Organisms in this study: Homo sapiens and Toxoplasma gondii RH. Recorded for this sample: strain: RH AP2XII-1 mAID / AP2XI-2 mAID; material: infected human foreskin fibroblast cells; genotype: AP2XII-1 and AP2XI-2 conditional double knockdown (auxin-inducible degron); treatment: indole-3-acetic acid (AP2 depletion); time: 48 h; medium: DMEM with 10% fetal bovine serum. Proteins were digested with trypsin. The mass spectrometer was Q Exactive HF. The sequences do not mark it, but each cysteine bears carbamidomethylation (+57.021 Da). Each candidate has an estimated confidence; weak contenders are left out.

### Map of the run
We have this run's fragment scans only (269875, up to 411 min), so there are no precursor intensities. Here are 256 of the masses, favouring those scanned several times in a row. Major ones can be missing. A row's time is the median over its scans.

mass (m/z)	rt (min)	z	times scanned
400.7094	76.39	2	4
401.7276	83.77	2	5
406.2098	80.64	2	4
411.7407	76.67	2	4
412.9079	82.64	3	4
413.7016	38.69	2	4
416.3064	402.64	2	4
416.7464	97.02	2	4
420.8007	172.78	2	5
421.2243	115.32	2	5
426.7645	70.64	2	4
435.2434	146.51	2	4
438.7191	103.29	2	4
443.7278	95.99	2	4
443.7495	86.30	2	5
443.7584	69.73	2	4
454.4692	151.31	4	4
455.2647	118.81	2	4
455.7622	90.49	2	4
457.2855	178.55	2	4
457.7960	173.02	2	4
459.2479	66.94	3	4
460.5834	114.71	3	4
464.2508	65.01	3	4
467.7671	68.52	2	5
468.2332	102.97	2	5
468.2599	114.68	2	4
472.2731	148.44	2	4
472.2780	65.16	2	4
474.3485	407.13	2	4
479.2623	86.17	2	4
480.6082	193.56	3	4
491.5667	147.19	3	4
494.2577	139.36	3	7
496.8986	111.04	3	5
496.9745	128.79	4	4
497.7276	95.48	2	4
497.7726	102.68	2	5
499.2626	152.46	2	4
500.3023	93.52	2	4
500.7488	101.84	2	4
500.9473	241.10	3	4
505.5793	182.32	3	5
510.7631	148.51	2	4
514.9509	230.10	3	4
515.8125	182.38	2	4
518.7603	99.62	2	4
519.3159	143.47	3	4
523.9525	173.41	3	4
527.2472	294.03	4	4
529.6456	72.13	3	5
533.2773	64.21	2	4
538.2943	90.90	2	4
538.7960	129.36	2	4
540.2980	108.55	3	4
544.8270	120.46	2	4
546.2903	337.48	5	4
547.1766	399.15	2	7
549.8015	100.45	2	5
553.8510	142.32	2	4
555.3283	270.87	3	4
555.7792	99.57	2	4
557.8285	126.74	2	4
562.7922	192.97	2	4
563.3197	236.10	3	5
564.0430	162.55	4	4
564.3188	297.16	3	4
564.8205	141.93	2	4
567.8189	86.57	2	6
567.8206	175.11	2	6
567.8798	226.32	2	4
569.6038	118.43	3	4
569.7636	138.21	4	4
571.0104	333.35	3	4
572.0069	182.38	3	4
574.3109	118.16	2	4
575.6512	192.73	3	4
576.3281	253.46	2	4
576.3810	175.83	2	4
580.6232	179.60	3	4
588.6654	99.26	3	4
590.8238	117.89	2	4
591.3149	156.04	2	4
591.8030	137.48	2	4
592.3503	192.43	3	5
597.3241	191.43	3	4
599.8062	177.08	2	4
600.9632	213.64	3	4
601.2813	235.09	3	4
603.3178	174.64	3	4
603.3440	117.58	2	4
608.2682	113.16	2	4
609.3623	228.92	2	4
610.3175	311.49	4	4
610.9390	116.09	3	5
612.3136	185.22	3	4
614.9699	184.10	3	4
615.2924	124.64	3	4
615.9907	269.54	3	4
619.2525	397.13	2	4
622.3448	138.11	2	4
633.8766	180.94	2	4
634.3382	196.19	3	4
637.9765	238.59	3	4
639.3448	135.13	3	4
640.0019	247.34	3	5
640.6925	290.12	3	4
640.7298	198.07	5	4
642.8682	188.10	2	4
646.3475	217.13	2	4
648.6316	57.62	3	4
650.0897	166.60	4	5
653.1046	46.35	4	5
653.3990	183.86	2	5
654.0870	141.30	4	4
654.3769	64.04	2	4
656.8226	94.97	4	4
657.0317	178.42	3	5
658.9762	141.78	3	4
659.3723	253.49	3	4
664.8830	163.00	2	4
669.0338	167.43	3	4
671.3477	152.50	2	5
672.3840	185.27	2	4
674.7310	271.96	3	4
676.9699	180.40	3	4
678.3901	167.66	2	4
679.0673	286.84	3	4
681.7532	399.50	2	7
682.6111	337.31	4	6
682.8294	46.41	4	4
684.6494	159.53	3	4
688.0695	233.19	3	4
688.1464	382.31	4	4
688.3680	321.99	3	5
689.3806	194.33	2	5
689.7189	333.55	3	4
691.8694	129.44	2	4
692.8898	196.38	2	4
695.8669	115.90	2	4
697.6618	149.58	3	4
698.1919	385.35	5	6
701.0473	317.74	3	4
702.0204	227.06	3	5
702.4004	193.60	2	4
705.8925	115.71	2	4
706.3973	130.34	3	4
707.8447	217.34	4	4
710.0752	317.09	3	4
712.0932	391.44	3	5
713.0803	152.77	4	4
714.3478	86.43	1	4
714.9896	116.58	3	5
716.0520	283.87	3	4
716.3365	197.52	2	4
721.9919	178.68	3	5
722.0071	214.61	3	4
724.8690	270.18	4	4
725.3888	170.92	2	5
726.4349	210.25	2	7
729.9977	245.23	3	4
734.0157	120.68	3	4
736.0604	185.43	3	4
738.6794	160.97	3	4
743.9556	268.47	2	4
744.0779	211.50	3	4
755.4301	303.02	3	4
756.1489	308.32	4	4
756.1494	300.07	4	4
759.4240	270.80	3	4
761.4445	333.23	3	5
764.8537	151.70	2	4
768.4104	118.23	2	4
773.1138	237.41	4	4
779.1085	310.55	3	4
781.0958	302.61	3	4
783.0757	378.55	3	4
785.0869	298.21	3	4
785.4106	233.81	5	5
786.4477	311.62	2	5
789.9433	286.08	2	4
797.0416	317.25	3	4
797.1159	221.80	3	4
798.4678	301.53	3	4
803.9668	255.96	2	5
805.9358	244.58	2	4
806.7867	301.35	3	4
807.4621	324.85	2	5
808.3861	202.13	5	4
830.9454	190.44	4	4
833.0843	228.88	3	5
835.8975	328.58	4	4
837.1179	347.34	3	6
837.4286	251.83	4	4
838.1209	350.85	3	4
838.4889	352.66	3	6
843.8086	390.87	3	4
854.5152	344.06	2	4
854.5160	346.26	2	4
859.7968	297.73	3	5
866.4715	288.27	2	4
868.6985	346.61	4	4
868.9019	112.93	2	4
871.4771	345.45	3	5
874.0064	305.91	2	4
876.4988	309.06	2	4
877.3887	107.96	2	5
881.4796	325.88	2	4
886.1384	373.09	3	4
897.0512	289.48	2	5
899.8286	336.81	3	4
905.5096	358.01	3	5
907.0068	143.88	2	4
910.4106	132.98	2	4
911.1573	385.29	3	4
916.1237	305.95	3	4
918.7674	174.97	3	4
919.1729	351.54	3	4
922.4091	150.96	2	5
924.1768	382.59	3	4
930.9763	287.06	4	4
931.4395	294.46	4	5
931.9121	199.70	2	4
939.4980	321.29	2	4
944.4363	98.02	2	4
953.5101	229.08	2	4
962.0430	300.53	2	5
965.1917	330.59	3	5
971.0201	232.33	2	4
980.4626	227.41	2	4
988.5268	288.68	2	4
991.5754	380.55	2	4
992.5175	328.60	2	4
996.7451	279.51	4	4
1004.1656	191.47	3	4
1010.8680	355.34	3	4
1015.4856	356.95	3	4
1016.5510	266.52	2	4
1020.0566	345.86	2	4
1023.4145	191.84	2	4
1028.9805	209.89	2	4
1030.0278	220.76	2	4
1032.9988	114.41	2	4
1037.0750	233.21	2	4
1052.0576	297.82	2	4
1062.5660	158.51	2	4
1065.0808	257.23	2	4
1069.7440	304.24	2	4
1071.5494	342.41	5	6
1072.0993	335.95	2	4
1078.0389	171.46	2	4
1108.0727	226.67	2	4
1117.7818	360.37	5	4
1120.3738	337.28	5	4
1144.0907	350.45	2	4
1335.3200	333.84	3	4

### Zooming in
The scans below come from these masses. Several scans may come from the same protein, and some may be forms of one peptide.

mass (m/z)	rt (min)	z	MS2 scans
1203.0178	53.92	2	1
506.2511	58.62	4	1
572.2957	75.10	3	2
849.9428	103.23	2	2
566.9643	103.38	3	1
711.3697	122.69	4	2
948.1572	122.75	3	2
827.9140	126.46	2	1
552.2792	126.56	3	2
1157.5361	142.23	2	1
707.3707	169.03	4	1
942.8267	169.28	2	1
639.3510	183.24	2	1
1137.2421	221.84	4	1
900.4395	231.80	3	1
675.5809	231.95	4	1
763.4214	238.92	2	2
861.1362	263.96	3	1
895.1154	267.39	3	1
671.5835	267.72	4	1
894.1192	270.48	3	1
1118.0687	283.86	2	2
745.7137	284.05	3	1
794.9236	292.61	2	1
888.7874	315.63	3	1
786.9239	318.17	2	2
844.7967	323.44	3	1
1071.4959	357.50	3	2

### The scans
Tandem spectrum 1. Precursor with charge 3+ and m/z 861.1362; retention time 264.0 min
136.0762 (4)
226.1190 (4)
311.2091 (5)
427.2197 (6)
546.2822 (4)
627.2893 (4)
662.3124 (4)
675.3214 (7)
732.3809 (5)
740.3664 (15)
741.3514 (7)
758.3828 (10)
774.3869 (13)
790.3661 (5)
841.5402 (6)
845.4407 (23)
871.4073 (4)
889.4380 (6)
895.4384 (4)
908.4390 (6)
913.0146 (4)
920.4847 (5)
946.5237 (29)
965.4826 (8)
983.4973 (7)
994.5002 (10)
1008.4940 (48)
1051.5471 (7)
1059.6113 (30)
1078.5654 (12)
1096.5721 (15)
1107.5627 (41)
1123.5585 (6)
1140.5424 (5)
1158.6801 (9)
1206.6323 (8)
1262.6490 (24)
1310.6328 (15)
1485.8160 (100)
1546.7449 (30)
Likeliest peptide: QALW(diox)NLPAGLPTEVITLQEEAKK [doubtful]
What each peak is: 226.1190 [internal-PAG], 427.2197 [internal-PTEV], 627.2893 [b5-H2O], 732.3809 [y6], 740.3664 [b6-H2O], 741.3514 [b6-NH3], 758.3828 [b6], 946.5237 [y8], 965.4826 [b9-H2O], 983.4973 [b9], 1059.6113 [y9], 1078.5654 [b10-H2O], 1096.5721 [b10], 1158.6801 [y10], 1485.8160 [y13]

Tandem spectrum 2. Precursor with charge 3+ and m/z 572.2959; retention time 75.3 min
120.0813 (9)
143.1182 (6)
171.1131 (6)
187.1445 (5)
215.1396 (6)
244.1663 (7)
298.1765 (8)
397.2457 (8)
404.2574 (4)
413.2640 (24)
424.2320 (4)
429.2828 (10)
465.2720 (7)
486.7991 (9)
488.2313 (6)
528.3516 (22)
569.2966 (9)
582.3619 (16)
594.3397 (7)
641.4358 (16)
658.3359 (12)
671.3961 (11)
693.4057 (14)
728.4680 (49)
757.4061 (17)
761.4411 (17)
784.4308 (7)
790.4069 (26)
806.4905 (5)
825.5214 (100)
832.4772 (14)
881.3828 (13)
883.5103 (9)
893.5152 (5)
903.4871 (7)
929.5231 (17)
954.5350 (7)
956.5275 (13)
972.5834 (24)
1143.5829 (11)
Likeliest peptide: ELVTEGESIVAVHGM(ox)K [fairly confident]
What each peak is: 215.1396 [a2], 424.2320 [y4-CH4SO], 488.2313 [y4], 594.3397 [y6-CH4SO], 658.3359 [y6], 693.4057 [y7-CH4SO], 757.4061 [y7], 806.4905 [y8-CH4SO], 893.5152 [y9-CH4SO], 1143.5829 [y11]
Probably mixed in: AVFPSIVGKPK (2+), giving 171.1131 [b2], 244.1663 [y2], 429.2828 [y4], 528.3516 [y5], 641.4358 [y6], 728.4680 [y7], 825.5214 [y8], 972.5834 [y9]

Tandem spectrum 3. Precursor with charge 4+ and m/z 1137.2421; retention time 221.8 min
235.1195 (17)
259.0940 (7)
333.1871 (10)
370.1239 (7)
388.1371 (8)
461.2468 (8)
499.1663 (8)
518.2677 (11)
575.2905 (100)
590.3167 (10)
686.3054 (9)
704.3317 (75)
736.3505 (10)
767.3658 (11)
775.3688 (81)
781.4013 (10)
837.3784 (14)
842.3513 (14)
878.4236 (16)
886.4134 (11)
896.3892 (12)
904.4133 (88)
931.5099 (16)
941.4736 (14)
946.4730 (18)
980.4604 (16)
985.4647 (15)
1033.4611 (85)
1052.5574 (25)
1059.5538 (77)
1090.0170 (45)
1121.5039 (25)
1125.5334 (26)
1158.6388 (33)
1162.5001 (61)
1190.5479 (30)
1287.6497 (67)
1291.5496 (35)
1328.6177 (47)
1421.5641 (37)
Likeliest peptide: HPTFLLIDDIHFSPEETGEAEDEDEEEEEEEEAEGGQSAR selected as M+1 [fairly confident]
What each peak is: 235.1195 [b2], 259.0940 [internal-EE], 333.1871 [y3], 370.1239 [internal-EEE-H2O], 388.1371 [internal-EEE], 461.2468 [y4], 518.2677 [y5], 575.2905 [y6], 704.3317 [y7], 775.3688 [y8], 886.4134 [y9-H2O], 904.4133 [y9], 946.4730 [b16++], 1033.4611 [y10], 1052.5574 [b9], 1090.0170 [b19++], 1125.5334 [b20++], 1162.5001 [y11], 1291.5496 [y12]

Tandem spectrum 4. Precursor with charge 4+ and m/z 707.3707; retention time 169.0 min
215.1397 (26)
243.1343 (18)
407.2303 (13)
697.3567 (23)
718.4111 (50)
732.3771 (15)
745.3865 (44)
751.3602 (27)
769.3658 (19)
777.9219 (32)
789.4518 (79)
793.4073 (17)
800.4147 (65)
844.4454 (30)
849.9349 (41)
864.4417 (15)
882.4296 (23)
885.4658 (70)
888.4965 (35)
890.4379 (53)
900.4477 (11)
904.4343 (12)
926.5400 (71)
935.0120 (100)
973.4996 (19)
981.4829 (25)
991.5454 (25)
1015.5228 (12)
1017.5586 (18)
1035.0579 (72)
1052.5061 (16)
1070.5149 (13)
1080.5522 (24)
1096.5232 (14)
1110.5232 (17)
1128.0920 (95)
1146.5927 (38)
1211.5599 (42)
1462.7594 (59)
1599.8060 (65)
Likeliest peptide: ELVTEGESIVAVHGMKEEVAGSSNLLK [confident]
What each peak is: 215.1397 [a2], 243.1343 [b2], 718.4111 [y7], 789.4518 [y8], 800.4147 [y15++], 885.4658 [y17++], 991.5454 [y19++], 1017.5586 [y10], 1035.0579 [y20++], 1128.0920 [y22++], 1146.5927 [y11], 1462.7594 [y14], 1599.8060 [y15]

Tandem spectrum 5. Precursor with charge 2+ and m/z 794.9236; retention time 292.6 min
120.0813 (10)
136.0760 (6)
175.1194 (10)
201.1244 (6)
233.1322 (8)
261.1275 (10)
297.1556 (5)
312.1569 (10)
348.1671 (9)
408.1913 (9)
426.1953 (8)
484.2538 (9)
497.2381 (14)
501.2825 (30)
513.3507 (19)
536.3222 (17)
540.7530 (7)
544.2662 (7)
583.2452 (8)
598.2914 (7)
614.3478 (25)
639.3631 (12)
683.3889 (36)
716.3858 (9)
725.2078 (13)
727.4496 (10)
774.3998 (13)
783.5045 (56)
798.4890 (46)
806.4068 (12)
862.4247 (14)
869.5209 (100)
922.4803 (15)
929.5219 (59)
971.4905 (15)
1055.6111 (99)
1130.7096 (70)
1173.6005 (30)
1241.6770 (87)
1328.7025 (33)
Likeliest peptide: M(ox)LSWWAALLPQTR [confident]
What each peak is: 175.1194 [y1], 201.1244 [internal-LS], 233.1322 [a2], 261.1275 [b2], 484.2538 [y4-NH3], 501.2825 [y4], 727.4496 [y6], 798.4890 [y7], 869.5209 [y8], 1055.6111 [y9], 1241.6770 [y10], 1328.7025 [y11]

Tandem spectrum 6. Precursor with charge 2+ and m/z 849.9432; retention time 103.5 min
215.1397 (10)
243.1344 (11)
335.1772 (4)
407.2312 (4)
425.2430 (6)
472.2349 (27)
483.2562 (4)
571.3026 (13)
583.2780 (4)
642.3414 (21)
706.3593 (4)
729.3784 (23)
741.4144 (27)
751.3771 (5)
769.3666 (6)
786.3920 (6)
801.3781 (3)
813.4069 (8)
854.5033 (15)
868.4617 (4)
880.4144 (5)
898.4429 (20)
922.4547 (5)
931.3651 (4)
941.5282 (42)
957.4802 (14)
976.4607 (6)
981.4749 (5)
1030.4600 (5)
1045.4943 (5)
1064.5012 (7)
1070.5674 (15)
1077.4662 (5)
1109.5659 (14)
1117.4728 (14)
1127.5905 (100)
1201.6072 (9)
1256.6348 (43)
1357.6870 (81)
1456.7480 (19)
Against scan 2, the neutral mass is about 15.99 Da lighter. Shifted by that mass: that scan's y4 to 472.2349, y6 to 642.3414, y7 to 741.4144, y11 to 1127.5905.
Likeliest peptide: ELVTEGESIVAVHGMK [confident]
What each peak is: 215.1397 [a2], 243.1344 [b2], 335.1772 [y3], 425.2430 [b4-H2O], 472.2349 [y4], 571.3026 [y5], 642.3414 [y6], 741.4144 [y7], 854.5033 [y8], 941.5282 [y9], 1070.5674 [y10], 1109.5659 [y11-H2O], 1127.5905 [y11], 1256.6348 [y12], 1357.6870 [y13], 1456.7480 [y14]

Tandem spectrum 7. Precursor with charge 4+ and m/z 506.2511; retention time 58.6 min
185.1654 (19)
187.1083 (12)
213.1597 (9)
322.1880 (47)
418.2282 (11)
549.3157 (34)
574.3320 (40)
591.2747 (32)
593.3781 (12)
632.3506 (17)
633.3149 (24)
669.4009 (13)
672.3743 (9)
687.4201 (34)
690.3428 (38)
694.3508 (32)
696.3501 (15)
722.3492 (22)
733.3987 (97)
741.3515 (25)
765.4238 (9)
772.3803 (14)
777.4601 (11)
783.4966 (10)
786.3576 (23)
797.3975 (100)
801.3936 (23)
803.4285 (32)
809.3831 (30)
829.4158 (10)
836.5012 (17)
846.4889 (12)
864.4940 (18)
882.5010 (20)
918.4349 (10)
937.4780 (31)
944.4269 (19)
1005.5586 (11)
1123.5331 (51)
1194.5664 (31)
Likeliest peptide: VDVGAVTDAAGEKDKEDFR [fairly confident]
What each peak is: 187.1083 [a2], 322.1880 [y2], 633.3149 [y11++], 694.3508 [y5], 741.3515 [y13++], 809.3831 [y6], 937.4780 [y7], 1123.5331 [y9], 1194.5664 [y10]

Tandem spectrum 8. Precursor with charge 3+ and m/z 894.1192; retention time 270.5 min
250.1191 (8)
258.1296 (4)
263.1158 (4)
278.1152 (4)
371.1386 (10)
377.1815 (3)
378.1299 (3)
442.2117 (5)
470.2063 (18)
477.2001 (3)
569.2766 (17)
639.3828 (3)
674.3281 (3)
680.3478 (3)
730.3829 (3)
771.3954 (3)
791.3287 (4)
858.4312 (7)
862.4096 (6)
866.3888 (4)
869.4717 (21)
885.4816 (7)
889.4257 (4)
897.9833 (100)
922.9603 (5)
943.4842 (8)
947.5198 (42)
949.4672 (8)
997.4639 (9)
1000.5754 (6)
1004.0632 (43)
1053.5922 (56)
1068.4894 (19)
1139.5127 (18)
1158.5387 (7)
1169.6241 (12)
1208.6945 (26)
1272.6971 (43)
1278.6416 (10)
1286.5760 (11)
Likeliest peptide: NYVDFDVEQGIQPLLYM(ox)HLIEK [tentative]
What each peak is: 250.1191 [a2], 278.1152 [b2], 377.1815 [b3], 639.3828 [y5], 885.4816 [y7-CH4SO], 949.4672 [y7], 1208.6945 [y10-CH4SO], 1272.6971 [y10]

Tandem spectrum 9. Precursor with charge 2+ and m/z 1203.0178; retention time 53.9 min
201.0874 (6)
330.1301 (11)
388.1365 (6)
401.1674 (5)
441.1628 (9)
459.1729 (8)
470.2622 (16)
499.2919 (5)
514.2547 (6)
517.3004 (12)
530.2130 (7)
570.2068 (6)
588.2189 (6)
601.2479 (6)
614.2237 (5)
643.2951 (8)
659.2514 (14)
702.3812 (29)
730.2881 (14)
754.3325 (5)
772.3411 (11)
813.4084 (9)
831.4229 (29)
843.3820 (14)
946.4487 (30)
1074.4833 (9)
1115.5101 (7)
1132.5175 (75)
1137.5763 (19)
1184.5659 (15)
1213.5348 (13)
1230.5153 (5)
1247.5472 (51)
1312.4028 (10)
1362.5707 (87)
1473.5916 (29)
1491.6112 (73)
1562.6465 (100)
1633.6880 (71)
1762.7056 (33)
Likeliest peptide: AIAEEEEAAEDDGEDEGQEQIK [confident]
What each peak is: 201.0874 [internal-AE], 330.1301 [internal-AEE], 388.1365 [internal-EEE], 401.1674 [internal-EEAA], 459.1729 [internal-AEEE], 499.2919 [y4-H2O], 514.2547 [b5], 517.3004 [y4], 643.2951 [b6], 702.3812 [y6], 754.3325 [b7-H2O], 772.3411 [b7], 813.4084 [y7-H2O], 831.4229 [y7], 843.3820 [b8], 946.4487 [y8], 1132.5175 [y10], 1230.5153 [y11-NH3], 1247.5472 [y11], 1362.5707 [y12], 1473.5916 [y13-H2O], 1491.6112 [y13], 1562.6465 [y14], 1633.6880 [y15]

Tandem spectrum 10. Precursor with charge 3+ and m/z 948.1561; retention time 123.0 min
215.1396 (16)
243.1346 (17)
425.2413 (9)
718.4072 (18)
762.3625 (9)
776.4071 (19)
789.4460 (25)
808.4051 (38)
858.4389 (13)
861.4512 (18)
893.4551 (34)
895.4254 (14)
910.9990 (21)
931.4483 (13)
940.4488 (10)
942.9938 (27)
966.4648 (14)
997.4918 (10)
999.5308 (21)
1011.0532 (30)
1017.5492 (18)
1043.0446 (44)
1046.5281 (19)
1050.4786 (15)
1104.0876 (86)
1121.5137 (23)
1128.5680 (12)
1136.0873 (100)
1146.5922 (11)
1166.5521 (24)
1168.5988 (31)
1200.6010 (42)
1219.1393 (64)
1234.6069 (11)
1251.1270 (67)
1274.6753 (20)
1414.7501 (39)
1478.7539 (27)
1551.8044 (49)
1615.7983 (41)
Compared with scan 4, the neutral mass is about 15.99 Da heavier. Recurring here: that scan's b2, y7, y8, y10 and y11. Shifted by that mass, divided by the ion's charge: scan 4's y14 to 1478.7539, y15 to 1615.7983, y15++ to 808.4051, y17++ to 893.4551, y19++ to 999.5308.
Likeliest peptide: ELVTEGESIVAVHGM(ox)KEEVAGSSNLLK [confident]
What each peak is: 215.1396 [a2], 243.1346 [b2], 425.2413 [b4-H2O], 718.4072 [y7], 776.4071 [y15-CH4SO++], 789.4460 [y8], 808.4051 [y15++], 893.4551 [y17++], 940.4488 [b9-H2O], 942.9938 [y18++], 999.5308 [y19++], 1011.0532 [y20-CH4SO++], 1017.5492 [y10], 1043.0446 [y20++], 1104.0876 [y22-CH4SO++], 1128.5680 [b11], 1136.0873 [y22++], 1146.5922 [y11], 1168.5988 [y23-CH4SO++], 1200.6010 [y23++], 1251.1270 [y24++], 1274.6753 [y12], 1414.7501 [y14-CH4SO], 1478.7539 [y14], 1551.8044 [y15-CH4SO], 1615.7983 [y15]

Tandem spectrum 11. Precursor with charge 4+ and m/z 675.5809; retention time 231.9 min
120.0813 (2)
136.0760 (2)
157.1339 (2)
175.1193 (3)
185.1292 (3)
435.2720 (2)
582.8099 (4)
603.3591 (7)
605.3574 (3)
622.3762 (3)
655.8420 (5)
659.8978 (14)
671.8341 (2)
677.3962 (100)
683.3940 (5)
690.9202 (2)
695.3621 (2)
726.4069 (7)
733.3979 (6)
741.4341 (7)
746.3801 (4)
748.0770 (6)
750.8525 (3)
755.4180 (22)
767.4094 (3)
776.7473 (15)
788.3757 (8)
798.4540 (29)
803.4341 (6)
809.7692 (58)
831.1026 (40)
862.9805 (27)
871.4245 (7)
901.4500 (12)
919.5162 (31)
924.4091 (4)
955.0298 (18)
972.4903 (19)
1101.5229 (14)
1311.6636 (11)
Likeliest peptide: ALLAGVESDM(ox)AANEPLEAIEEFHAR [fairly confident]
What each peak is: 120.0813 [F immonium], 157.1339 [a2], 175.1193 [y1], 185.1292 [b2], 788.3757 [y6], 901.4500 [y7], 972.4903 [y8], 1101.5229 [y9], 1311.6636 [y11]

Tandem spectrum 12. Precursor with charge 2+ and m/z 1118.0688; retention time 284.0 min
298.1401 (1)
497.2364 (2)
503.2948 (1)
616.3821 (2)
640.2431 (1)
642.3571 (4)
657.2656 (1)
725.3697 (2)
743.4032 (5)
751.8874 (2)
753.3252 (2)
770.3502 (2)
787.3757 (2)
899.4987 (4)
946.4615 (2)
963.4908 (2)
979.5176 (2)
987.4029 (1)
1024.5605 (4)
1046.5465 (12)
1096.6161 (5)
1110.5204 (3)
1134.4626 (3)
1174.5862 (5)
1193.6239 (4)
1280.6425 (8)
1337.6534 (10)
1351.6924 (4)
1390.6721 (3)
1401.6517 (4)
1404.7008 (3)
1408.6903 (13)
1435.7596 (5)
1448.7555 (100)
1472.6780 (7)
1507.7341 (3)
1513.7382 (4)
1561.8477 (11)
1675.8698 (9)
Likeliest peptide: TSANWNLPASFFGVTPAGLER [confident]
What each peak is: 642.3571 [y6], 657.2656 [b6-NH3], 743.4032 [y7], 770.3502 [b7-NH3], 787.3757 [b7], 899.4987 [y9], 979.5176 [y18-H2O++], 1046.5465 [y10], 1193.6239 [y11], 1280.6425 [y12], 1351.6924 [y13], 1448.7555 [y14], 1561.8477 [y15], 1675.8698 [y16]

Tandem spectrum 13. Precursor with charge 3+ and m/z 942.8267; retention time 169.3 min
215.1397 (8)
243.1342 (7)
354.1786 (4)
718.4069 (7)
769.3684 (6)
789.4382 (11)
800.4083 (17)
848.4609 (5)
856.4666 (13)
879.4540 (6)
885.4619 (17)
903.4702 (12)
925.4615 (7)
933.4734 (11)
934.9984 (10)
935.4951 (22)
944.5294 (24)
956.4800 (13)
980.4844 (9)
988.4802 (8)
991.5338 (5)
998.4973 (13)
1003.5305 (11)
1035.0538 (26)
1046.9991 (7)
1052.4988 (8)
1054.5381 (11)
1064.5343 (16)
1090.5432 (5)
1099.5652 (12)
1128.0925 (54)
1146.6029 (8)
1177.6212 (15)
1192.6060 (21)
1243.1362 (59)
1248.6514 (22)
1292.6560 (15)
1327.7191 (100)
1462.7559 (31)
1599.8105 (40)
Same neutral mass as scan 4, in a different charge state and at about the same time. The peaks in common include that scan's y11, y14, y15, y15++, y17++, y19++, y20++ and y22++.
Likeliest peptide: ELVTEGESIVAVHGMKEEVAGSSNLLK [confident]
What each peak is: 215.1397 [a2], 243.1342 [b2], 718.4069 [y7], 789.4382 [y8], 800.4083 [y15++], 885.4619 [y17++], 934.9984 [y18++], 935.4951 [y18++ M+1], 991.5338 [y19++], 1035.0538 [y20++], 1099.5652 [y21++], 1128.0925 [y22++], 1146.6029 [y11], 1192.6060 [y23++], 1243.1362 [y24++], 1292.6560 [y25++], 1462.7559 [y14], 1599.8105 [y15]

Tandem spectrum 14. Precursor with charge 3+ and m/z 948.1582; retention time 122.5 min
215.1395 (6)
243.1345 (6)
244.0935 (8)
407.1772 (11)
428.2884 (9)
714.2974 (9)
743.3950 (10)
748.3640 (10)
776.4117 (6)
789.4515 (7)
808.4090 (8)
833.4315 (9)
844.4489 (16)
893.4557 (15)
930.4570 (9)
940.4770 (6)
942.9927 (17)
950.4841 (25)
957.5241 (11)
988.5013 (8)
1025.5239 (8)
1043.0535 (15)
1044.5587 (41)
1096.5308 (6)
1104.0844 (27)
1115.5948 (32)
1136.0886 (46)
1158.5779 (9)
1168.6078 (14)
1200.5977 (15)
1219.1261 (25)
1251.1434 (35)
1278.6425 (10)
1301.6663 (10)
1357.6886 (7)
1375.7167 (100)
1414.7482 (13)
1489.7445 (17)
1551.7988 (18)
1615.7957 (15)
The same precursor as scan 10. The peaks in common include scan 10's y15, y15++, y17++, y18++, y20++, y22++, y23++ and y24++.
Likeliest peptide: ELVTEGESIVAVHGM(ox)KEEVAGSSNLLK [fairly confident]
What each peak is: 215.1395 [a2], 243.1345 [b2], 776.4117 [y15-CH4SO++], 789.4515 [y8], 808.4090 [y15++], 893.4557 [y17++], 940.4770 [b9-H2O], 942.9927 [y18++], 1043.0535 [y20++], 1104.0844 [y22-CH4SO++], 1136.0886 [y22++], 1168.6078 [y23-CH4SO++], 1200.5977 [y23++], 1219.1261 [y24-CH4SO++], 1251.1434 [y24++], 1414.7482 [y14-CH4SO], 1615.7957 [y15]

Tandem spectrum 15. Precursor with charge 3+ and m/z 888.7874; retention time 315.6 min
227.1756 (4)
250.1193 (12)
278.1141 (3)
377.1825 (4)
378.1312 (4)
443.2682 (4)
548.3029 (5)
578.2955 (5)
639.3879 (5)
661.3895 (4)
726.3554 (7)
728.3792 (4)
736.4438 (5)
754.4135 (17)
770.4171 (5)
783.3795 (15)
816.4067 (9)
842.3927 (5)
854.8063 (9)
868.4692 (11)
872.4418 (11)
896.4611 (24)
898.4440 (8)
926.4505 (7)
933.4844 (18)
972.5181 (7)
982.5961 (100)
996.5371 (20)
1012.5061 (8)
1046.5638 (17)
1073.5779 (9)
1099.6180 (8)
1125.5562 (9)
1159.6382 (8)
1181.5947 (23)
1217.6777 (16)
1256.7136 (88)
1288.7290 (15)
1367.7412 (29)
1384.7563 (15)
Likeliest peptide: NYVDFDVEQGIQPLLYMHLIEK [fairly confident]
What each peak is: 250.1193 [a2], 278.1141 [b2], 377.1825 [b3], 378.1312 [internal-DFD], 639.3879 [y5], 770.4171 [y6], 933.4844 [y7], 1046.5638 [y8], 1159.6382 [y9], 1256.7136 [y10], 1367.7412 [y11-NH3], 1384.7563 [y11]

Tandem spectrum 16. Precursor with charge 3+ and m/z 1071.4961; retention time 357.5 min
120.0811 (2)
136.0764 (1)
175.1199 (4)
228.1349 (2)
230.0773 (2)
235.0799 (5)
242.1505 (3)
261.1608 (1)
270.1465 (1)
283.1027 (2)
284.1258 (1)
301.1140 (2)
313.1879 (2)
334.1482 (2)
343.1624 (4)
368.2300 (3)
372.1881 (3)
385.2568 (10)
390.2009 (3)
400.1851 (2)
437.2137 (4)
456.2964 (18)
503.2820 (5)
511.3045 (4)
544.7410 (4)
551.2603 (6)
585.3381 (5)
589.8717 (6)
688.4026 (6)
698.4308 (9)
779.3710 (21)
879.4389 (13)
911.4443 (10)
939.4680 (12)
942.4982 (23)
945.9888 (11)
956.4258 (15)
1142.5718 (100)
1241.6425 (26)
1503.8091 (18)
Likeliest peptide: GDGAVGDEEFYAEGVAAVSM(ox)VAEDELEAPLR [fairly confident]
What each peak is: 120.0811 [F immonium], 136.0764 [Y immonium], 175.1199 [y1], 228.1349 [internal-GAV], 230.0773 [b3], 242.1505 [internal-VAA], 283.1027 [b4-H2O], 301.1140 [b4], 343.1624 [internal-DGAV], 368.2300 [y3-NH3], 372.1881 [a5], 385.2568 [y3], 400.1851 [b5], 456.2964 [y4], 585.3381 [y5], 698.4308 [y6], 779.3710 [y14-NH3++], 942.4982 [y8], 1142.5718 [y10], 1241.6425 [y11]

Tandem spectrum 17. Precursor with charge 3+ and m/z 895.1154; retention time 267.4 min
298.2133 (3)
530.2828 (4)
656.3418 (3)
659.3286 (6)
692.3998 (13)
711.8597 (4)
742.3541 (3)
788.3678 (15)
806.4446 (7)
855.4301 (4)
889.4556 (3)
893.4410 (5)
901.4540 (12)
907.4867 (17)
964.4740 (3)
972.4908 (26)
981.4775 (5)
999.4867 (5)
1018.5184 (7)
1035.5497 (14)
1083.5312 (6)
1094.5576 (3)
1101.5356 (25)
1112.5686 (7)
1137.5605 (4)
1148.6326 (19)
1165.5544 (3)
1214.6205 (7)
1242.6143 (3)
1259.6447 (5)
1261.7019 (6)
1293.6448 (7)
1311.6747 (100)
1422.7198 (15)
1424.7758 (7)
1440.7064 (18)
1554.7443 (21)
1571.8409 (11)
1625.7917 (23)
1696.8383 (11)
Against scan 11, the neutral mass is about 15.97 Da lighter. The peaks in common include that scan's y6, y7, y8, y9 and y11.
Likeliest peptide: ALLAGVESDMAANEPLEAIEEFHAR [fairly confident]
What each peak is: 298.2133 [b3], 530.2828 [y4], 656.3418 [y11++], 659.3286 [y5], 711.8597 [y12-H2O++], 788.3678 [y6], 901.4540 [y7], 972.4908 [y8], 1083.5312 [y9-H2O], 1101.5356 [y9], 1214.6205 [y10], 1293.6448 [y11-H2O], 1311.6747 [y11], 1422.7198 [y12-H2O], 1440.7064 [y12], 1554.7443 [y13], 1625.7917 [y14], 1696.8383 [y15]

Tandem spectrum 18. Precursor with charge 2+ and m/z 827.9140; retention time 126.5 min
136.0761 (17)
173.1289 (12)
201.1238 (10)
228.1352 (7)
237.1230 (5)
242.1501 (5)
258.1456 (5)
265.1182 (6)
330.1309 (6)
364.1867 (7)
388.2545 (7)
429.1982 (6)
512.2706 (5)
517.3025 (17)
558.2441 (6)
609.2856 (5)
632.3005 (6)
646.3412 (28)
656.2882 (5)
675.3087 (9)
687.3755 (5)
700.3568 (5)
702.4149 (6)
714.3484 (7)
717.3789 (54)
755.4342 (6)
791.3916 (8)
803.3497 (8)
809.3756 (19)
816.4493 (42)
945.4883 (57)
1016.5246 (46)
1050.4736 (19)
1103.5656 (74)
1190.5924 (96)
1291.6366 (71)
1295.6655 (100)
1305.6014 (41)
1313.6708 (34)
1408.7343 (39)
Likeliest peptide: SLYTSSAEVAEELQK [confident]
What each peak is: 136.0761 [Y immonium], 173.1289 [a2], 201.1238 [b2], 237.1230 [internal-YT-CO], 242.1501 [internal-LQ], 258.1456 [y2-NH3], 265.1182 [internal-YT], 330.1309 [internal-AEE], 364.1867 [b3], 388.2545 [y3], 429.1982 [internal-EVAE], 517.3025 [y4], 646.3412 [y5], 700.3568 [y6-NH3], 717.3789 [y6], 816.4493 [y7], 945.4883 [y8], 1016.5246 [y9], 1103.5656 [y10], 1190.5924 [y11], 1291.6366 [y12]

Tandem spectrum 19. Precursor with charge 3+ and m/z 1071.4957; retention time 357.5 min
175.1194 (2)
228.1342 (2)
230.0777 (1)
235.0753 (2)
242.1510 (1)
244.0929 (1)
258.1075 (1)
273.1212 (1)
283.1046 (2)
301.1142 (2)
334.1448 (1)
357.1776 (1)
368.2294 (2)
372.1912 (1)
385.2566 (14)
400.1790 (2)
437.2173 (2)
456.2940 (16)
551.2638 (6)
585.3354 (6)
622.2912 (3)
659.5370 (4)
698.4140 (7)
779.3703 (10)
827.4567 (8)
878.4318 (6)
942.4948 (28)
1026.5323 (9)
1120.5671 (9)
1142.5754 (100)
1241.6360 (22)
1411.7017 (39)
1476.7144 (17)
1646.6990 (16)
Same precursor as scan 16 and at about the same time. Recurring here: scan 16's y1, y3, y4, y5, y6, y8, y10 and y11.
Likeliest peptide: GDGAVGDEEFYAEGVAAVSM(ox)VAEDELEAPLR [fairly confident]
What each peak is: 175.1194 [y1], 228.1342 [internal-GAV], 230.0777 [b3], 235.0753 [internal-SM(ox)], 242.1510 [internal-VAA], 244.0929 [internal-DGA], 258.1075 [internal-AEG], 273.1212 [a4], 283.1046 [b4-H2O], 301.1142 [b4], 334.1448 [internal-VSM(ox)], 357.1776 [internal-AEGV], 368.2294 [y3-NH3], 372.1912 [a5], 385.2566 [y3], 400.1790 [b5], 456.2940 [y4], 585.3354 [y5], 698.4140 [y6], 779.3703 [y14-NH3++], 827.4567 [y7], 942.4948 [y8], 1142.5754 [y10], 1241.6360 [y11], 1411.7017 [y13-CH4SO]

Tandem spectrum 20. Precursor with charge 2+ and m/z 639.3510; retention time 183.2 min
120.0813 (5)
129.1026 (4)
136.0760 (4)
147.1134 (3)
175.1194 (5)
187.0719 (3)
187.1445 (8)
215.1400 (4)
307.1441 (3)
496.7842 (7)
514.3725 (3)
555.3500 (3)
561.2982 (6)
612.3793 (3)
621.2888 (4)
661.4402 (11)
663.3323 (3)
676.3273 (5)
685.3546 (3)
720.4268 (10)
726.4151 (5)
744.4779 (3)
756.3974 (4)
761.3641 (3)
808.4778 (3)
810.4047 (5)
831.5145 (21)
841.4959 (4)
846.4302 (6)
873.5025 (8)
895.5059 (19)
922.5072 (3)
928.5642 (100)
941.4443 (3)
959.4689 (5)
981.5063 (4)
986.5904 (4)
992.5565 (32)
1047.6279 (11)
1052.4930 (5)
Likeliest peptide: DAVPSM(ox)FLLIR [confident]
What each peak is: 120.0813 [F immonium], 175.1194 [y1], 187.0719 [b2], 496.7842 [y8++], 514.3725 [y4], 661.4402 [y5], 744.4779 [y6-CH4SO], 808.4778 [y6], 831.5145 [y7-CH4SO], 895.5059 [y7], 928.5642 [y8-CH4SO], 992.5565 [y8]

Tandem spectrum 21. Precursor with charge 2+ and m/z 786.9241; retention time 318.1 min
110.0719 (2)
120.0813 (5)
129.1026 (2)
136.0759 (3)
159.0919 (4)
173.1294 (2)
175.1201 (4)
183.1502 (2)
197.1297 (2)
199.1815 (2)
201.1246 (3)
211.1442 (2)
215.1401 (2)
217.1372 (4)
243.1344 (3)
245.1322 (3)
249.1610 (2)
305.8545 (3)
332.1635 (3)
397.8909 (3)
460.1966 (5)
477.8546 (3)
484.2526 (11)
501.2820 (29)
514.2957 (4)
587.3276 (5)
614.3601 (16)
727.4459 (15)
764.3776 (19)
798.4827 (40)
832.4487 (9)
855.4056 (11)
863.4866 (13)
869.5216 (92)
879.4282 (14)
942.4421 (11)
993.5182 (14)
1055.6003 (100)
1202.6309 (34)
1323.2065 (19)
Relative to scan 5, the neutral mass is about 16.00 Da lighter. Recurring here: that scan's y1, y4, y6, y7, y8 and y9. Shifted by that mass: scan 5's b2 to 245.1322.
Likeliest peptide: MLSWWAALLPQTR [confident]
What each peak is: 159.0919 [W immonium], 173.1294 [internal-LS-CO], 175.1201 [y1], 183.1502 [internal-LP-CO], 201.1246 [internal-LS], 211.1442 [internal-LP], 217.1372 [a2], 245.1322 [b2], 332.1635 [b3], 460.1966 [internal-SWW], 484.2526 [y4-NH3], 501.2820 [y4], 614.3601 [y5], 727.4459 [y6], 798.4827 [y7], 869.5216 [y8], 1055.6003 [y9]

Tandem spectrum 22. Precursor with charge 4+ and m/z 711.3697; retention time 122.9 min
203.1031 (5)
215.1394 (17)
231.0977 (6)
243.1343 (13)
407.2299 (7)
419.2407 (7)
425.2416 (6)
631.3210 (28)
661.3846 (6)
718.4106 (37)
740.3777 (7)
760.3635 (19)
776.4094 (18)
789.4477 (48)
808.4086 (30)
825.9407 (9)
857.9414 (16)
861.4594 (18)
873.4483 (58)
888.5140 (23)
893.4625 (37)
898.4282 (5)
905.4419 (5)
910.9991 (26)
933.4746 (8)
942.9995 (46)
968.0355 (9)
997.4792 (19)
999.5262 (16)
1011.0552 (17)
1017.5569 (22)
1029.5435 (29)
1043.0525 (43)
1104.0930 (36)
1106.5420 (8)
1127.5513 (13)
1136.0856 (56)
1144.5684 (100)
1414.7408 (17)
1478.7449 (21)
The same neutral mass as scan 14, at another charge and at about the same time. The peaks in common include scan 14's b2, y8, y15++, y17++, y18++, y20++ and y22++.
Likeliest peptide: ELVTEGESIVAVHGM(ox)KEEVAGSSNLLK [confident]
What each peak is: 203.1031 [internal-TE-CO], 215.1394 [a2], 231.0977 [internal-TE], 243.1343 [b2], 425.2416 [b4-H2O], 661.3846 [y6], 718.4106 [y7], 776.4094 [y15-CH4SO++], 789.4477 [y8], 808.4086 [y15++], 825.9407 [y16-CH4SO++], 857.9414 [y16++], 861.4594 [y17-CH4SO++], 888.5140 [y9], 893.4625 [y17++], 910.9991 [y18-CH4SO++], 942.9995 [y18++], 999.5262 [y19++], 1011.0552 [y20-CH4SO++], 1017.5569 [y10], 1043.0525 [y20++], 1104.0930 [y22-CH4SO++], 1136.0856 [y22++], 1478.7449 [y14]

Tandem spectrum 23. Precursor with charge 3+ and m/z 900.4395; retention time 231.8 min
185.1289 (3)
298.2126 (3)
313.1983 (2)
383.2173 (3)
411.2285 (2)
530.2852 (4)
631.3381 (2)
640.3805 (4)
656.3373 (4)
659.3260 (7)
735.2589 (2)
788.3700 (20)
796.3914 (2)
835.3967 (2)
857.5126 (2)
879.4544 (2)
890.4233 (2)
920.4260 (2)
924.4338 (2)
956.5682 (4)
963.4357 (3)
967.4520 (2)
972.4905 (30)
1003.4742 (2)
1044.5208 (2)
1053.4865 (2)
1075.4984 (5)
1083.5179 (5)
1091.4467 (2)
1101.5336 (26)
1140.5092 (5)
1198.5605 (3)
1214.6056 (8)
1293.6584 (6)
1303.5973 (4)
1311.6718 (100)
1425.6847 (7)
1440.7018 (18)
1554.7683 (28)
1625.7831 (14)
The same neutral mass as scan 11, at another charge and at about the same time. The peaks in common include scan 11's b2, y6, y8, y9 and y11.
Likeliest peptide: ALLAGVESDM(ox)AANEPLEAIEEFHAR [confident]
What each peak is: 185.1289 [b2], 298.2126 [b3], 383.2173 [y3], 530.2852 [y4], 656.3373 [y11++], 659.3260 [y5], 788.3700 [y6], 972.4905 [y8], 1003.4742 [b10], 1083.5179 [y9-H2O], 1101.5336 [y9], 1214.6056 [y10], 1293.6584 [y11-H2O], 1311.6718 [y11], 1440.7018 [y12], 1554.7683 [y13], 1625.7831 [y14]

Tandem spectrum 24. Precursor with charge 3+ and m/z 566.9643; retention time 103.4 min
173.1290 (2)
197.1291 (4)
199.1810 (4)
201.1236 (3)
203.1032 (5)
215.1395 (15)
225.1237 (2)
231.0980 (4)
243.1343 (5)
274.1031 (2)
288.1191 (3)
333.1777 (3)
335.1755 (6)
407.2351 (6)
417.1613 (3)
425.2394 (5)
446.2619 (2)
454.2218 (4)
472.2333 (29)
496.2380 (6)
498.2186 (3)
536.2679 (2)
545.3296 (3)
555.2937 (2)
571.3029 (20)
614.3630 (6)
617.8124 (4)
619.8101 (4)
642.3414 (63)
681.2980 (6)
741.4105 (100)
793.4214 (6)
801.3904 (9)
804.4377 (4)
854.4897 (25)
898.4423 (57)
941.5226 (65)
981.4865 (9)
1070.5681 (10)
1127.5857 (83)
Same neutral mass as scan 6, at another charge and at about the same time. Recurring here: scan 6's y4, y5, y6, y7, y8, y9, y10 and y11.
Likeliest peptide: ELVTEGESIVAVHGMK [confident]
What each peak is: 173.1290 [internal-VT-CO], 201.1236 [internal-VT], 203.1032 [internal-TE-CO], 215.1395 [a2], 225.1237 [b2-H2O], 231.0980 [internal-TE], 243.1343 [b2], 274.1031 [internal-GES], 288.1191 [internal-TEG], 335.1755 [y3], 417.1613 [internal-TEGE], 425.2394 [b4-H2O], 454.2218 [y4-H2O], 472.2333 [y4], 555.2937 [y11-H2O++], 571.3029 [y5], 619.8101 [y12-H2O++], 642.3414 [y6], 741.4105 [y7], 854.4897 [y8], 941.5226 [y9], 1070.5681 [y10], 1127.5857 [y11]
Probably mixed in: LILGLM(ox)M(ox)PPAHYDAK (3+), giving 333.1777 [y3], 496.2380 [y4], 801.3904 [y7], 804.4377 [b7], 898.4423 [y8]

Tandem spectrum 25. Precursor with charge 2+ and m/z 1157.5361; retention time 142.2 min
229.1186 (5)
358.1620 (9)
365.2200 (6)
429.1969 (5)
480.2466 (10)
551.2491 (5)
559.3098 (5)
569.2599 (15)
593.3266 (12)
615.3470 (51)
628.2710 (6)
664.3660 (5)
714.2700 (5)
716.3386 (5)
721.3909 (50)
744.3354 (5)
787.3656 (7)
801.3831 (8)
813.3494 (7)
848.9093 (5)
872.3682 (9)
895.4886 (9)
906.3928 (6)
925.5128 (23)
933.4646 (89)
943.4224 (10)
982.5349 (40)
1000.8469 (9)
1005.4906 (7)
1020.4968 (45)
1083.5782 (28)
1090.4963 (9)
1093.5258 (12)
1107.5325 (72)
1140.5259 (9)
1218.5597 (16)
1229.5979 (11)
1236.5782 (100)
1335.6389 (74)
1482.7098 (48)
Likeliest peptide: VEEAANDTFVESSPDGALDFAK selected as M+2 [fairly confident]; VEEAAN(deam)DTFVESSPDGALDFAK selected as M+1 [doubtful]
What each peak is, assuming the first: 229.1186 [b2], 358.1620 [b3], 365.2200 [y3], 429.1969 [b4], 480.2466 [y4], 569.2599 [internal-PDGALD], 593.3266 [y5], 664.3660 [y6], 721.3909 [y7], 933.4646 [y9], 1020.4968 [y10], 1090.4963 [y11-NH3], 1107.5325 [y11], 1218.5597 [y12-H2O], 1236.5782 [y12], 1335.6389 [y13], 1482.7098 [y14]

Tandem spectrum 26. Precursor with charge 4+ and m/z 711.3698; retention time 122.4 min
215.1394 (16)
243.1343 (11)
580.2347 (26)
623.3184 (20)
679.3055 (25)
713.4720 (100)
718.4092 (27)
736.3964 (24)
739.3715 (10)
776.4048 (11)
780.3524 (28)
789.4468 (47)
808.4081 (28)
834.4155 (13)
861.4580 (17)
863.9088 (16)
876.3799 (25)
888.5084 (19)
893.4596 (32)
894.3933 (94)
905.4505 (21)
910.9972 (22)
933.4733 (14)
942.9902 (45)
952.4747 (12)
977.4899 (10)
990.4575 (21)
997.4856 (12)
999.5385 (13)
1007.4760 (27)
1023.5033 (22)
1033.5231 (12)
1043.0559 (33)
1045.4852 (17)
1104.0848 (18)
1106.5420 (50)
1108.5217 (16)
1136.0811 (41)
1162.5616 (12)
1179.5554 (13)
Same precursor as scan 22. Shared peaks include that scan's y8, y9, y15++, y17++, y18++, y19++, y20++ and y22++.
Likeliest peptide: ELVTEGESIVAVHGM(ox)KEEVAGSSNLLK [fairly confident]
What each peak is: 215.1394 [a2], 243.1343 [b2], 718.4092 [y7], 776.4048 [y15-CH4SO++], 789.4468 [y8], 808.4081 [y15++], 834.4155 [y24+++], 861.4580 [y17-CH4SO++], 888.5084 [y9], 893.4596 [y17++], 910.9972 [y18-CH4SO++], 942.9902 [y18++], 999.5385 [y19++], 1043.0559 [y20++], 1104.0848 [y22-CH4SO++], 1136.0811 [y22++]
Probably mixed in: EHGTVVISEATLNTVCGGMR (3+), giving 580.2347 [y5], 623.3184 [b6], 679.3055 [y6], 736.3964 [b7], 780.3524 [y7], 894.3933 [y8], 952.4747 [b9], 1007.4760 [y9], 1023.5033 [b10], 1108.5217 [y10], 1179.5554 [y11]

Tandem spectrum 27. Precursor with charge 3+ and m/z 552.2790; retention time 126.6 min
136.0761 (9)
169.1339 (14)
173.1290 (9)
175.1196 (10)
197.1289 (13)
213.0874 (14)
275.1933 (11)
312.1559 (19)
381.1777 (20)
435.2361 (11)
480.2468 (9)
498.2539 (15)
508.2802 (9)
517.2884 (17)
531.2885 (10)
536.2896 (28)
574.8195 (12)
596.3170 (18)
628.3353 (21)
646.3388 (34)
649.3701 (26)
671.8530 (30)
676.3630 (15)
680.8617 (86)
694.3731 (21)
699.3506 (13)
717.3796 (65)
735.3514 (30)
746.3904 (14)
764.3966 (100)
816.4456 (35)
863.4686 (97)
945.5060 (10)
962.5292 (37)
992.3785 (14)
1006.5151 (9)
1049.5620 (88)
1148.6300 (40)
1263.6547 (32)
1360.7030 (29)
The same neutral mass as scan 18, at another charge and at about the same time. The peaks in common include that scan's y5, y6, y7 and y8.
Likeliest peptide: SLYTSSAEVAEELQK [fairly confident]
What each peak is: 136.0761 [Y immonium], 173.1290 [a2], 517.2884 [y4], 628.3353 [y5-H2O], 646.3388 [y5], 717.3796 [y6], 816.4456 [y7], 945.5060 [y8]

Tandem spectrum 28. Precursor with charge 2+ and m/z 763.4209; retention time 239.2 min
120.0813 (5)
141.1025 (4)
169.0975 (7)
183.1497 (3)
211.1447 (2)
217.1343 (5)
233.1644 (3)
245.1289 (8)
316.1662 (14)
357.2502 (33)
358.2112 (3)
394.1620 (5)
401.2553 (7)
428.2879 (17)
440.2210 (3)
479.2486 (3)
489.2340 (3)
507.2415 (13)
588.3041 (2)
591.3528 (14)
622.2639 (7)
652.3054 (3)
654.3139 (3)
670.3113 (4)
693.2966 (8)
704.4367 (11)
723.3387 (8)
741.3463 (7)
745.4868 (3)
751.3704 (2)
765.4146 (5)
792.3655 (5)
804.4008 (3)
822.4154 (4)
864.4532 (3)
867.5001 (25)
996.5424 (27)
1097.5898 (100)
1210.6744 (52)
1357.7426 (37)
Likeliest peptide: APFITEYLYAPLK [confident]
What each peak is: 120.0813 [F immonium], 141.1025 [a2], 169.0975 [b2], 183.1497 [internal-PL-CO], 211.1447 [internal-PL], 217.1343 [internal-PF-CO], 245.1289 [internal-PF], 316.1662 [b3], 357.2502 [y3], 358.2112 [internal-PFI], 394.1620 [internal-TEY], 428.2879 [y4], 440.2210 [internal-YLY], 588.3041 [internal-PFITE], 591.3528 [y5], 704.4367 [y6], 751.3704 [internal-PFITEY], 804.4008 [b7-H2O], 867.5001 [y7], 996.5424 [y8], 1097.5898 [y9], 1210.6744 [y10], 1357.7426 [y11]

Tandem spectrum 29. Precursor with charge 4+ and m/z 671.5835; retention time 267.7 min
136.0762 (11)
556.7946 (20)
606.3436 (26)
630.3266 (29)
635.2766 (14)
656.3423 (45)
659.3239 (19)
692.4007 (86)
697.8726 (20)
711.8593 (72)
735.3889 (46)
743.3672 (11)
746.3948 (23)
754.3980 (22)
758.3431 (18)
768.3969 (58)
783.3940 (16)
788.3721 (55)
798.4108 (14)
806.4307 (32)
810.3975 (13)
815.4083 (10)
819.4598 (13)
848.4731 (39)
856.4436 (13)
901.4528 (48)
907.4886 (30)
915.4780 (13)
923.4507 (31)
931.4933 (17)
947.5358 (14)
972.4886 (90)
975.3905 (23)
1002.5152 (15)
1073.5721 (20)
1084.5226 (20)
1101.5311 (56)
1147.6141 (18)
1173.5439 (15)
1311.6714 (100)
Same neutral mass as scan 17, at another charge and at about the same time. Recurring here: scan 17's y5, y6, y7, y8, y9, y11 and y11++.
Likeliest peptide: ALLAGVESDMAANEPLEAIEEFHAR [fairly confident]
What each peak is: 656.3423 [y11++], 659.3239 [y5], 711.8593 [y12-H2O++], 788.3721 [y6], 856.4436 [b9], 901.4528 [y7], 972.4886 [y8], 1101.5311 [y9], 1311.6714 [y11]

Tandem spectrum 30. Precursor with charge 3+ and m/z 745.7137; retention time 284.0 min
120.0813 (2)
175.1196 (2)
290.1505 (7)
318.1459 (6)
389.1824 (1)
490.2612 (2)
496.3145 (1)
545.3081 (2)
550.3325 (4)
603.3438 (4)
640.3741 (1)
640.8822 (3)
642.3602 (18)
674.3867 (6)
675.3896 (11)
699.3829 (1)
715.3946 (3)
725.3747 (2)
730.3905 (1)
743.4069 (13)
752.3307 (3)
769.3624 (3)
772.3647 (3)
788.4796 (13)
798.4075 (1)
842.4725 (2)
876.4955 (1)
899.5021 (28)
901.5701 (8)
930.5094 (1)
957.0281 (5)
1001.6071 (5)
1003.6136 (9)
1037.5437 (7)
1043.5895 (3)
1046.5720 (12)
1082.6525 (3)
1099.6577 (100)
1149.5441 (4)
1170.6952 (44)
Same neutral mass as scan 12, in a different charge state and at about the same time. Shared peaks include scan 12's y6, y7 and y9.
Likeliest peptide: TSANWNLPASFFGVTPAGLER [fairly confident]
What each peak is: 120.0813 [F immonium], 175.1196 [y1], 545.3081 [y5], 642.3602 [y6], 743.4069 [y7], 769.3624 [b7-H2O], 842.4725 [y8], 899.5021 [y9], 1046.5720 [y10]

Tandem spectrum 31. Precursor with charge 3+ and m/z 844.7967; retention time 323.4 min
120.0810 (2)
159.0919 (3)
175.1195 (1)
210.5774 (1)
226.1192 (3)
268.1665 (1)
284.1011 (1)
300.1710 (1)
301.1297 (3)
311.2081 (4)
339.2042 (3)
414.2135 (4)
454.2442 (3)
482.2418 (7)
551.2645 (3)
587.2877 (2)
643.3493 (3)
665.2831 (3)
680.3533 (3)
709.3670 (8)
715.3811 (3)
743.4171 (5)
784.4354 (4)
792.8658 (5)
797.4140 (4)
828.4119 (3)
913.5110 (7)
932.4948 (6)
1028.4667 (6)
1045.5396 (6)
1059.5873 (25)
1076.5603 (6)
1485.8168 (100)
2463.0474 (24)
Likeliest peptide: (pyro)-QALWNLPAGLPTEVITLQEEAKK [tentative]
What each peak is: 159.0919 [W immonium], 226.1192 [internal-PAG], 268.1665 [a3], 300.1710 [internal-LW], 301.1297 [internal-WN], 339.2042 [internal-LPAG], 414.2135 [internal-LWN], 454.2442 [a4], 482.2418 [b4], 709.3670 [b6], 743.4171 [y13++], 1059.5873 [y9], 1485.8168 [y13]

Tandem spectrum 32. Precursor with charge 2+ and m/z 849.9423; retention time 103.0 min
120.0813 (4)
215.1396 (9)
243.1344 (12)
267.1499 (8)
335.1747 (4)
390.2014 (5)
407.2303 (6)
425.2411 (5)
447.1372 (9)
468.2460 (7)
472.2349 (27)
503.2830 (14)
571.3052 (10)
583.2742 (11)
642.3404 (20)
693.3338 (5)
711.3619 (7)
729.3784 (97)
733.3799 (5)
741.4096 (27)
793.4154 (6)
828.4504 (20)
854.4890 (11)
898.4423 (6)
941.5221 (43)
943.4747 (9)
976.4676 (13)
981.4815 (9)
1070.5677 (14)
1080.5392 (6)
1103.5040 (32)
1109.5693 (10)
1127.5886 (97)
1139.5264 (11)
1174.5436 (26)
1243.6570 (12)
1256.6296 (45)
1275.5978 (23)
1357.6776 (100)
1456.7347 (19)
The same neutral mass as scan 24, at another charge and at about the same time. The peaks in common include that scan's y4, y5, y6, y7, y8, y9, y10 and y11.
Likeliest peptide: ELVTEGESIVAVHGMK [confident]
What each peak is: 215.1396 [a2], 243.1344 [b2], 335.1747 [y3], 425.2411 [b4-H2O], 472.2349 [y4], 571.3052 [y5], 642.3404 [y6], 711.3619 [b14++], 741.4096 [y7], 854.4890 [y8], 941.5221 [y9], 1070.5677 [y10], 1109.5693 [y11-H2O], 1127.5886 [y11], 1256.6296 [y12], 1357.6776 [y13], 1456.7347 [y14]

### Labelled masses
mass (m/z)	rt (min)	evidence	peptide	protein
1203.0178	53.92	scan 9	AIAEEEEAAEDDGEDEGQEQIK	DEAD/DEAH box helicase domain-containing protein (B9PYA4)
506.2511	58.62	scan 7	VDVGAVTDAAGEKDKEDFR	DEAD/DEAH box helicase domain-containing protein (B9PYA4)
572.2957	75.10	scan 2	ELVTEGESIVAVHGM(ox)K	Pyruvate kinase (A0A0F7UWM4)
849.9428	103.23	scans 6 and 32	ELVTEGESIVAVHGMK	Pyruvate kinase (A0A0F7UWM4)
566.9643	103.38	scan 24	ELVTEGESIVAVHGMK	Pyruvate kinase (A0A0F7UWM4)
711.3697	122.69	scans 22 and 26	ELVTEGESIVAVHGM(ox)KEEVAGSSNLLK	Pyruvate kinase (A0A0F7UWM4)
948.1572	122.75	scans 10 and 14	ELVTEGESIVAVHGM(ox)KEEVAGSSNLLK	Pyruvate kinase (A0A0F7UWM4)
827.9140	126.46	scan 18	SLYTSSAEVAEELQK	DEAD/DEAH box helicase domain-containing protein (B9PYA4)
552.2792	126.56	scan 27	SLYTSSAEVAEELQK	DEAD/DEAH box helicase domain-containing protein (B9PYA4)
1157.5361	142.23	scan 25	VEEAANDTFVESSPDGALDFAK selected as M+2	DEAD/DEAH box helicase domain-containing protein (B9PYA4)
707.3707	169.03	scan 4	ELVTEGESIVAVHGMKEEVAGSSNLLK	Pyruvate kinase (A0A0F7UWM4)
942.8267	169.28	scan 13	ELVTEGESIVAVHGMKEEVAGSSNLLK	Pyruvate kinase (A0A0F7UWM4)
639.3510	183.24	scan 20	DAVPSM(ox)FLLIR	DEAD/DEAH box helicase domain-containing protein (B9PYA4)
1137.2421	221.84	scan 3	HPTFLLIDDIHFSPEETGEAEDEDEEEEEEEEAEGGQSAR selected as M+1	DEAD/DEAH box helicase domain-containing protein (B9PYA4)
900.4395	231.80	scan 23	ALLAGVESDM(ox)AANEPLEAIEEFHAR	DEAD/DEAH box helicase domain-containing protein (B9PYA4)
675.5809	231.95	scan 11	ALLAGVESDM(ox)AANEPLEAIEEFHAR	DEAD/DEAH box helicase domain-containing protein (B9PYA4)
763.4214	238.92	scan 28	APFITEYLYAPLK	DEAD/DEAH box helicase domain-containing protein (B9PYA4)
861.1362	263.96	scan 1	QALW(diox)NLPAGLPTEVITLQEEAKK (only a guess)	DEAD/DEAH box helicase domain-containing protein (B9PYA4), if the peptide is right
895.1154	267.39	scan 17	ALLAGVESDMAANEPLEAIEEFHAR	DEAD/DEAH box helicase domain-containing protein (B9PYA4)
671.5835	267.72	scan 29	ALLAGVESDMAANEPLEAIEEFHAR	DEAD/DEAH box helicase domain-containing protein (B9PYA4)
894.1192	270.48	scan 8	NYVDFDVEQGIQPLLYM(ox)HLIEK (uncertain)	DEAD/DEAH box helicase domain-containing protein (B9PYA4), if the peptide is right
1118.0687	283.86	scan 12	TSANWNLPASFFGVTPAGLER	DEAD/DEAH box helicase domain-containing protein (B9PYA4)
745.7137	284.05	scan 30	TSANWNLPASFFGVTPAGLER	DEAD/DEAH box helicase domain-containing protein (B9PYA4)
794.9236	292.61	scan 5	M(ox)LSWWAALLPQTR	DEAD/DEAH box helicase domain-containing protein (B9PYA4)
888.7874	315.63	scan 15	NYVDFDVEQGIQPLLYMHLIEK	DEAD/DEAH box helicase domain-containing protein (B9PYA4)
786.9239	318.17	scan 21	MLSWWAALLPQTR	DEAD/DEAH box helicase domain-containing protein (B9PYA4)
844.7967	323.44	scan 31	(pyro)-QALWNLPAGLPTEVITLQEEAKK (uncertain)	DEAD/DEAH box helicase domain-containing protein (B9PYA4), if the peptide is right
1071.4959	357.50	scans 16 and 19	GDGAVGDEEFYAEGVAAVSM(ox)VAEDELEAPLR	DEAD/DEAH box helicase domain-containing protein (B9PYA4)

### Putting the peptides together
- Scans 2, 4, 6, 10, 13, 14, 22, 24, 26 and 32: 2 peptides of Pyruvate kinase (BN1205_077720, A0A0F7UWM4, Toxoplasma gondii). These scans cover residues 500-526 of its 531 residues.
- Scans 3, 5, 7, 9, 11, 12, 15, 16, 17, 18, 19, 20, 21, 23, 25, 27, 28, 29 and 30: 12 peptides of DEAD/DEAH box helicase domain-containing protein (TGVEG_294350, B9PYA4, Toxoplasma gondii). These scans cover residues 209-227, 241-284, 312-333, 364-374, 407-446, 548-572, 639-660, 693-705, 720-734, 764-784 and 905-926 of its 2434 residues. Scans 1, 8 and 31 may belong here too.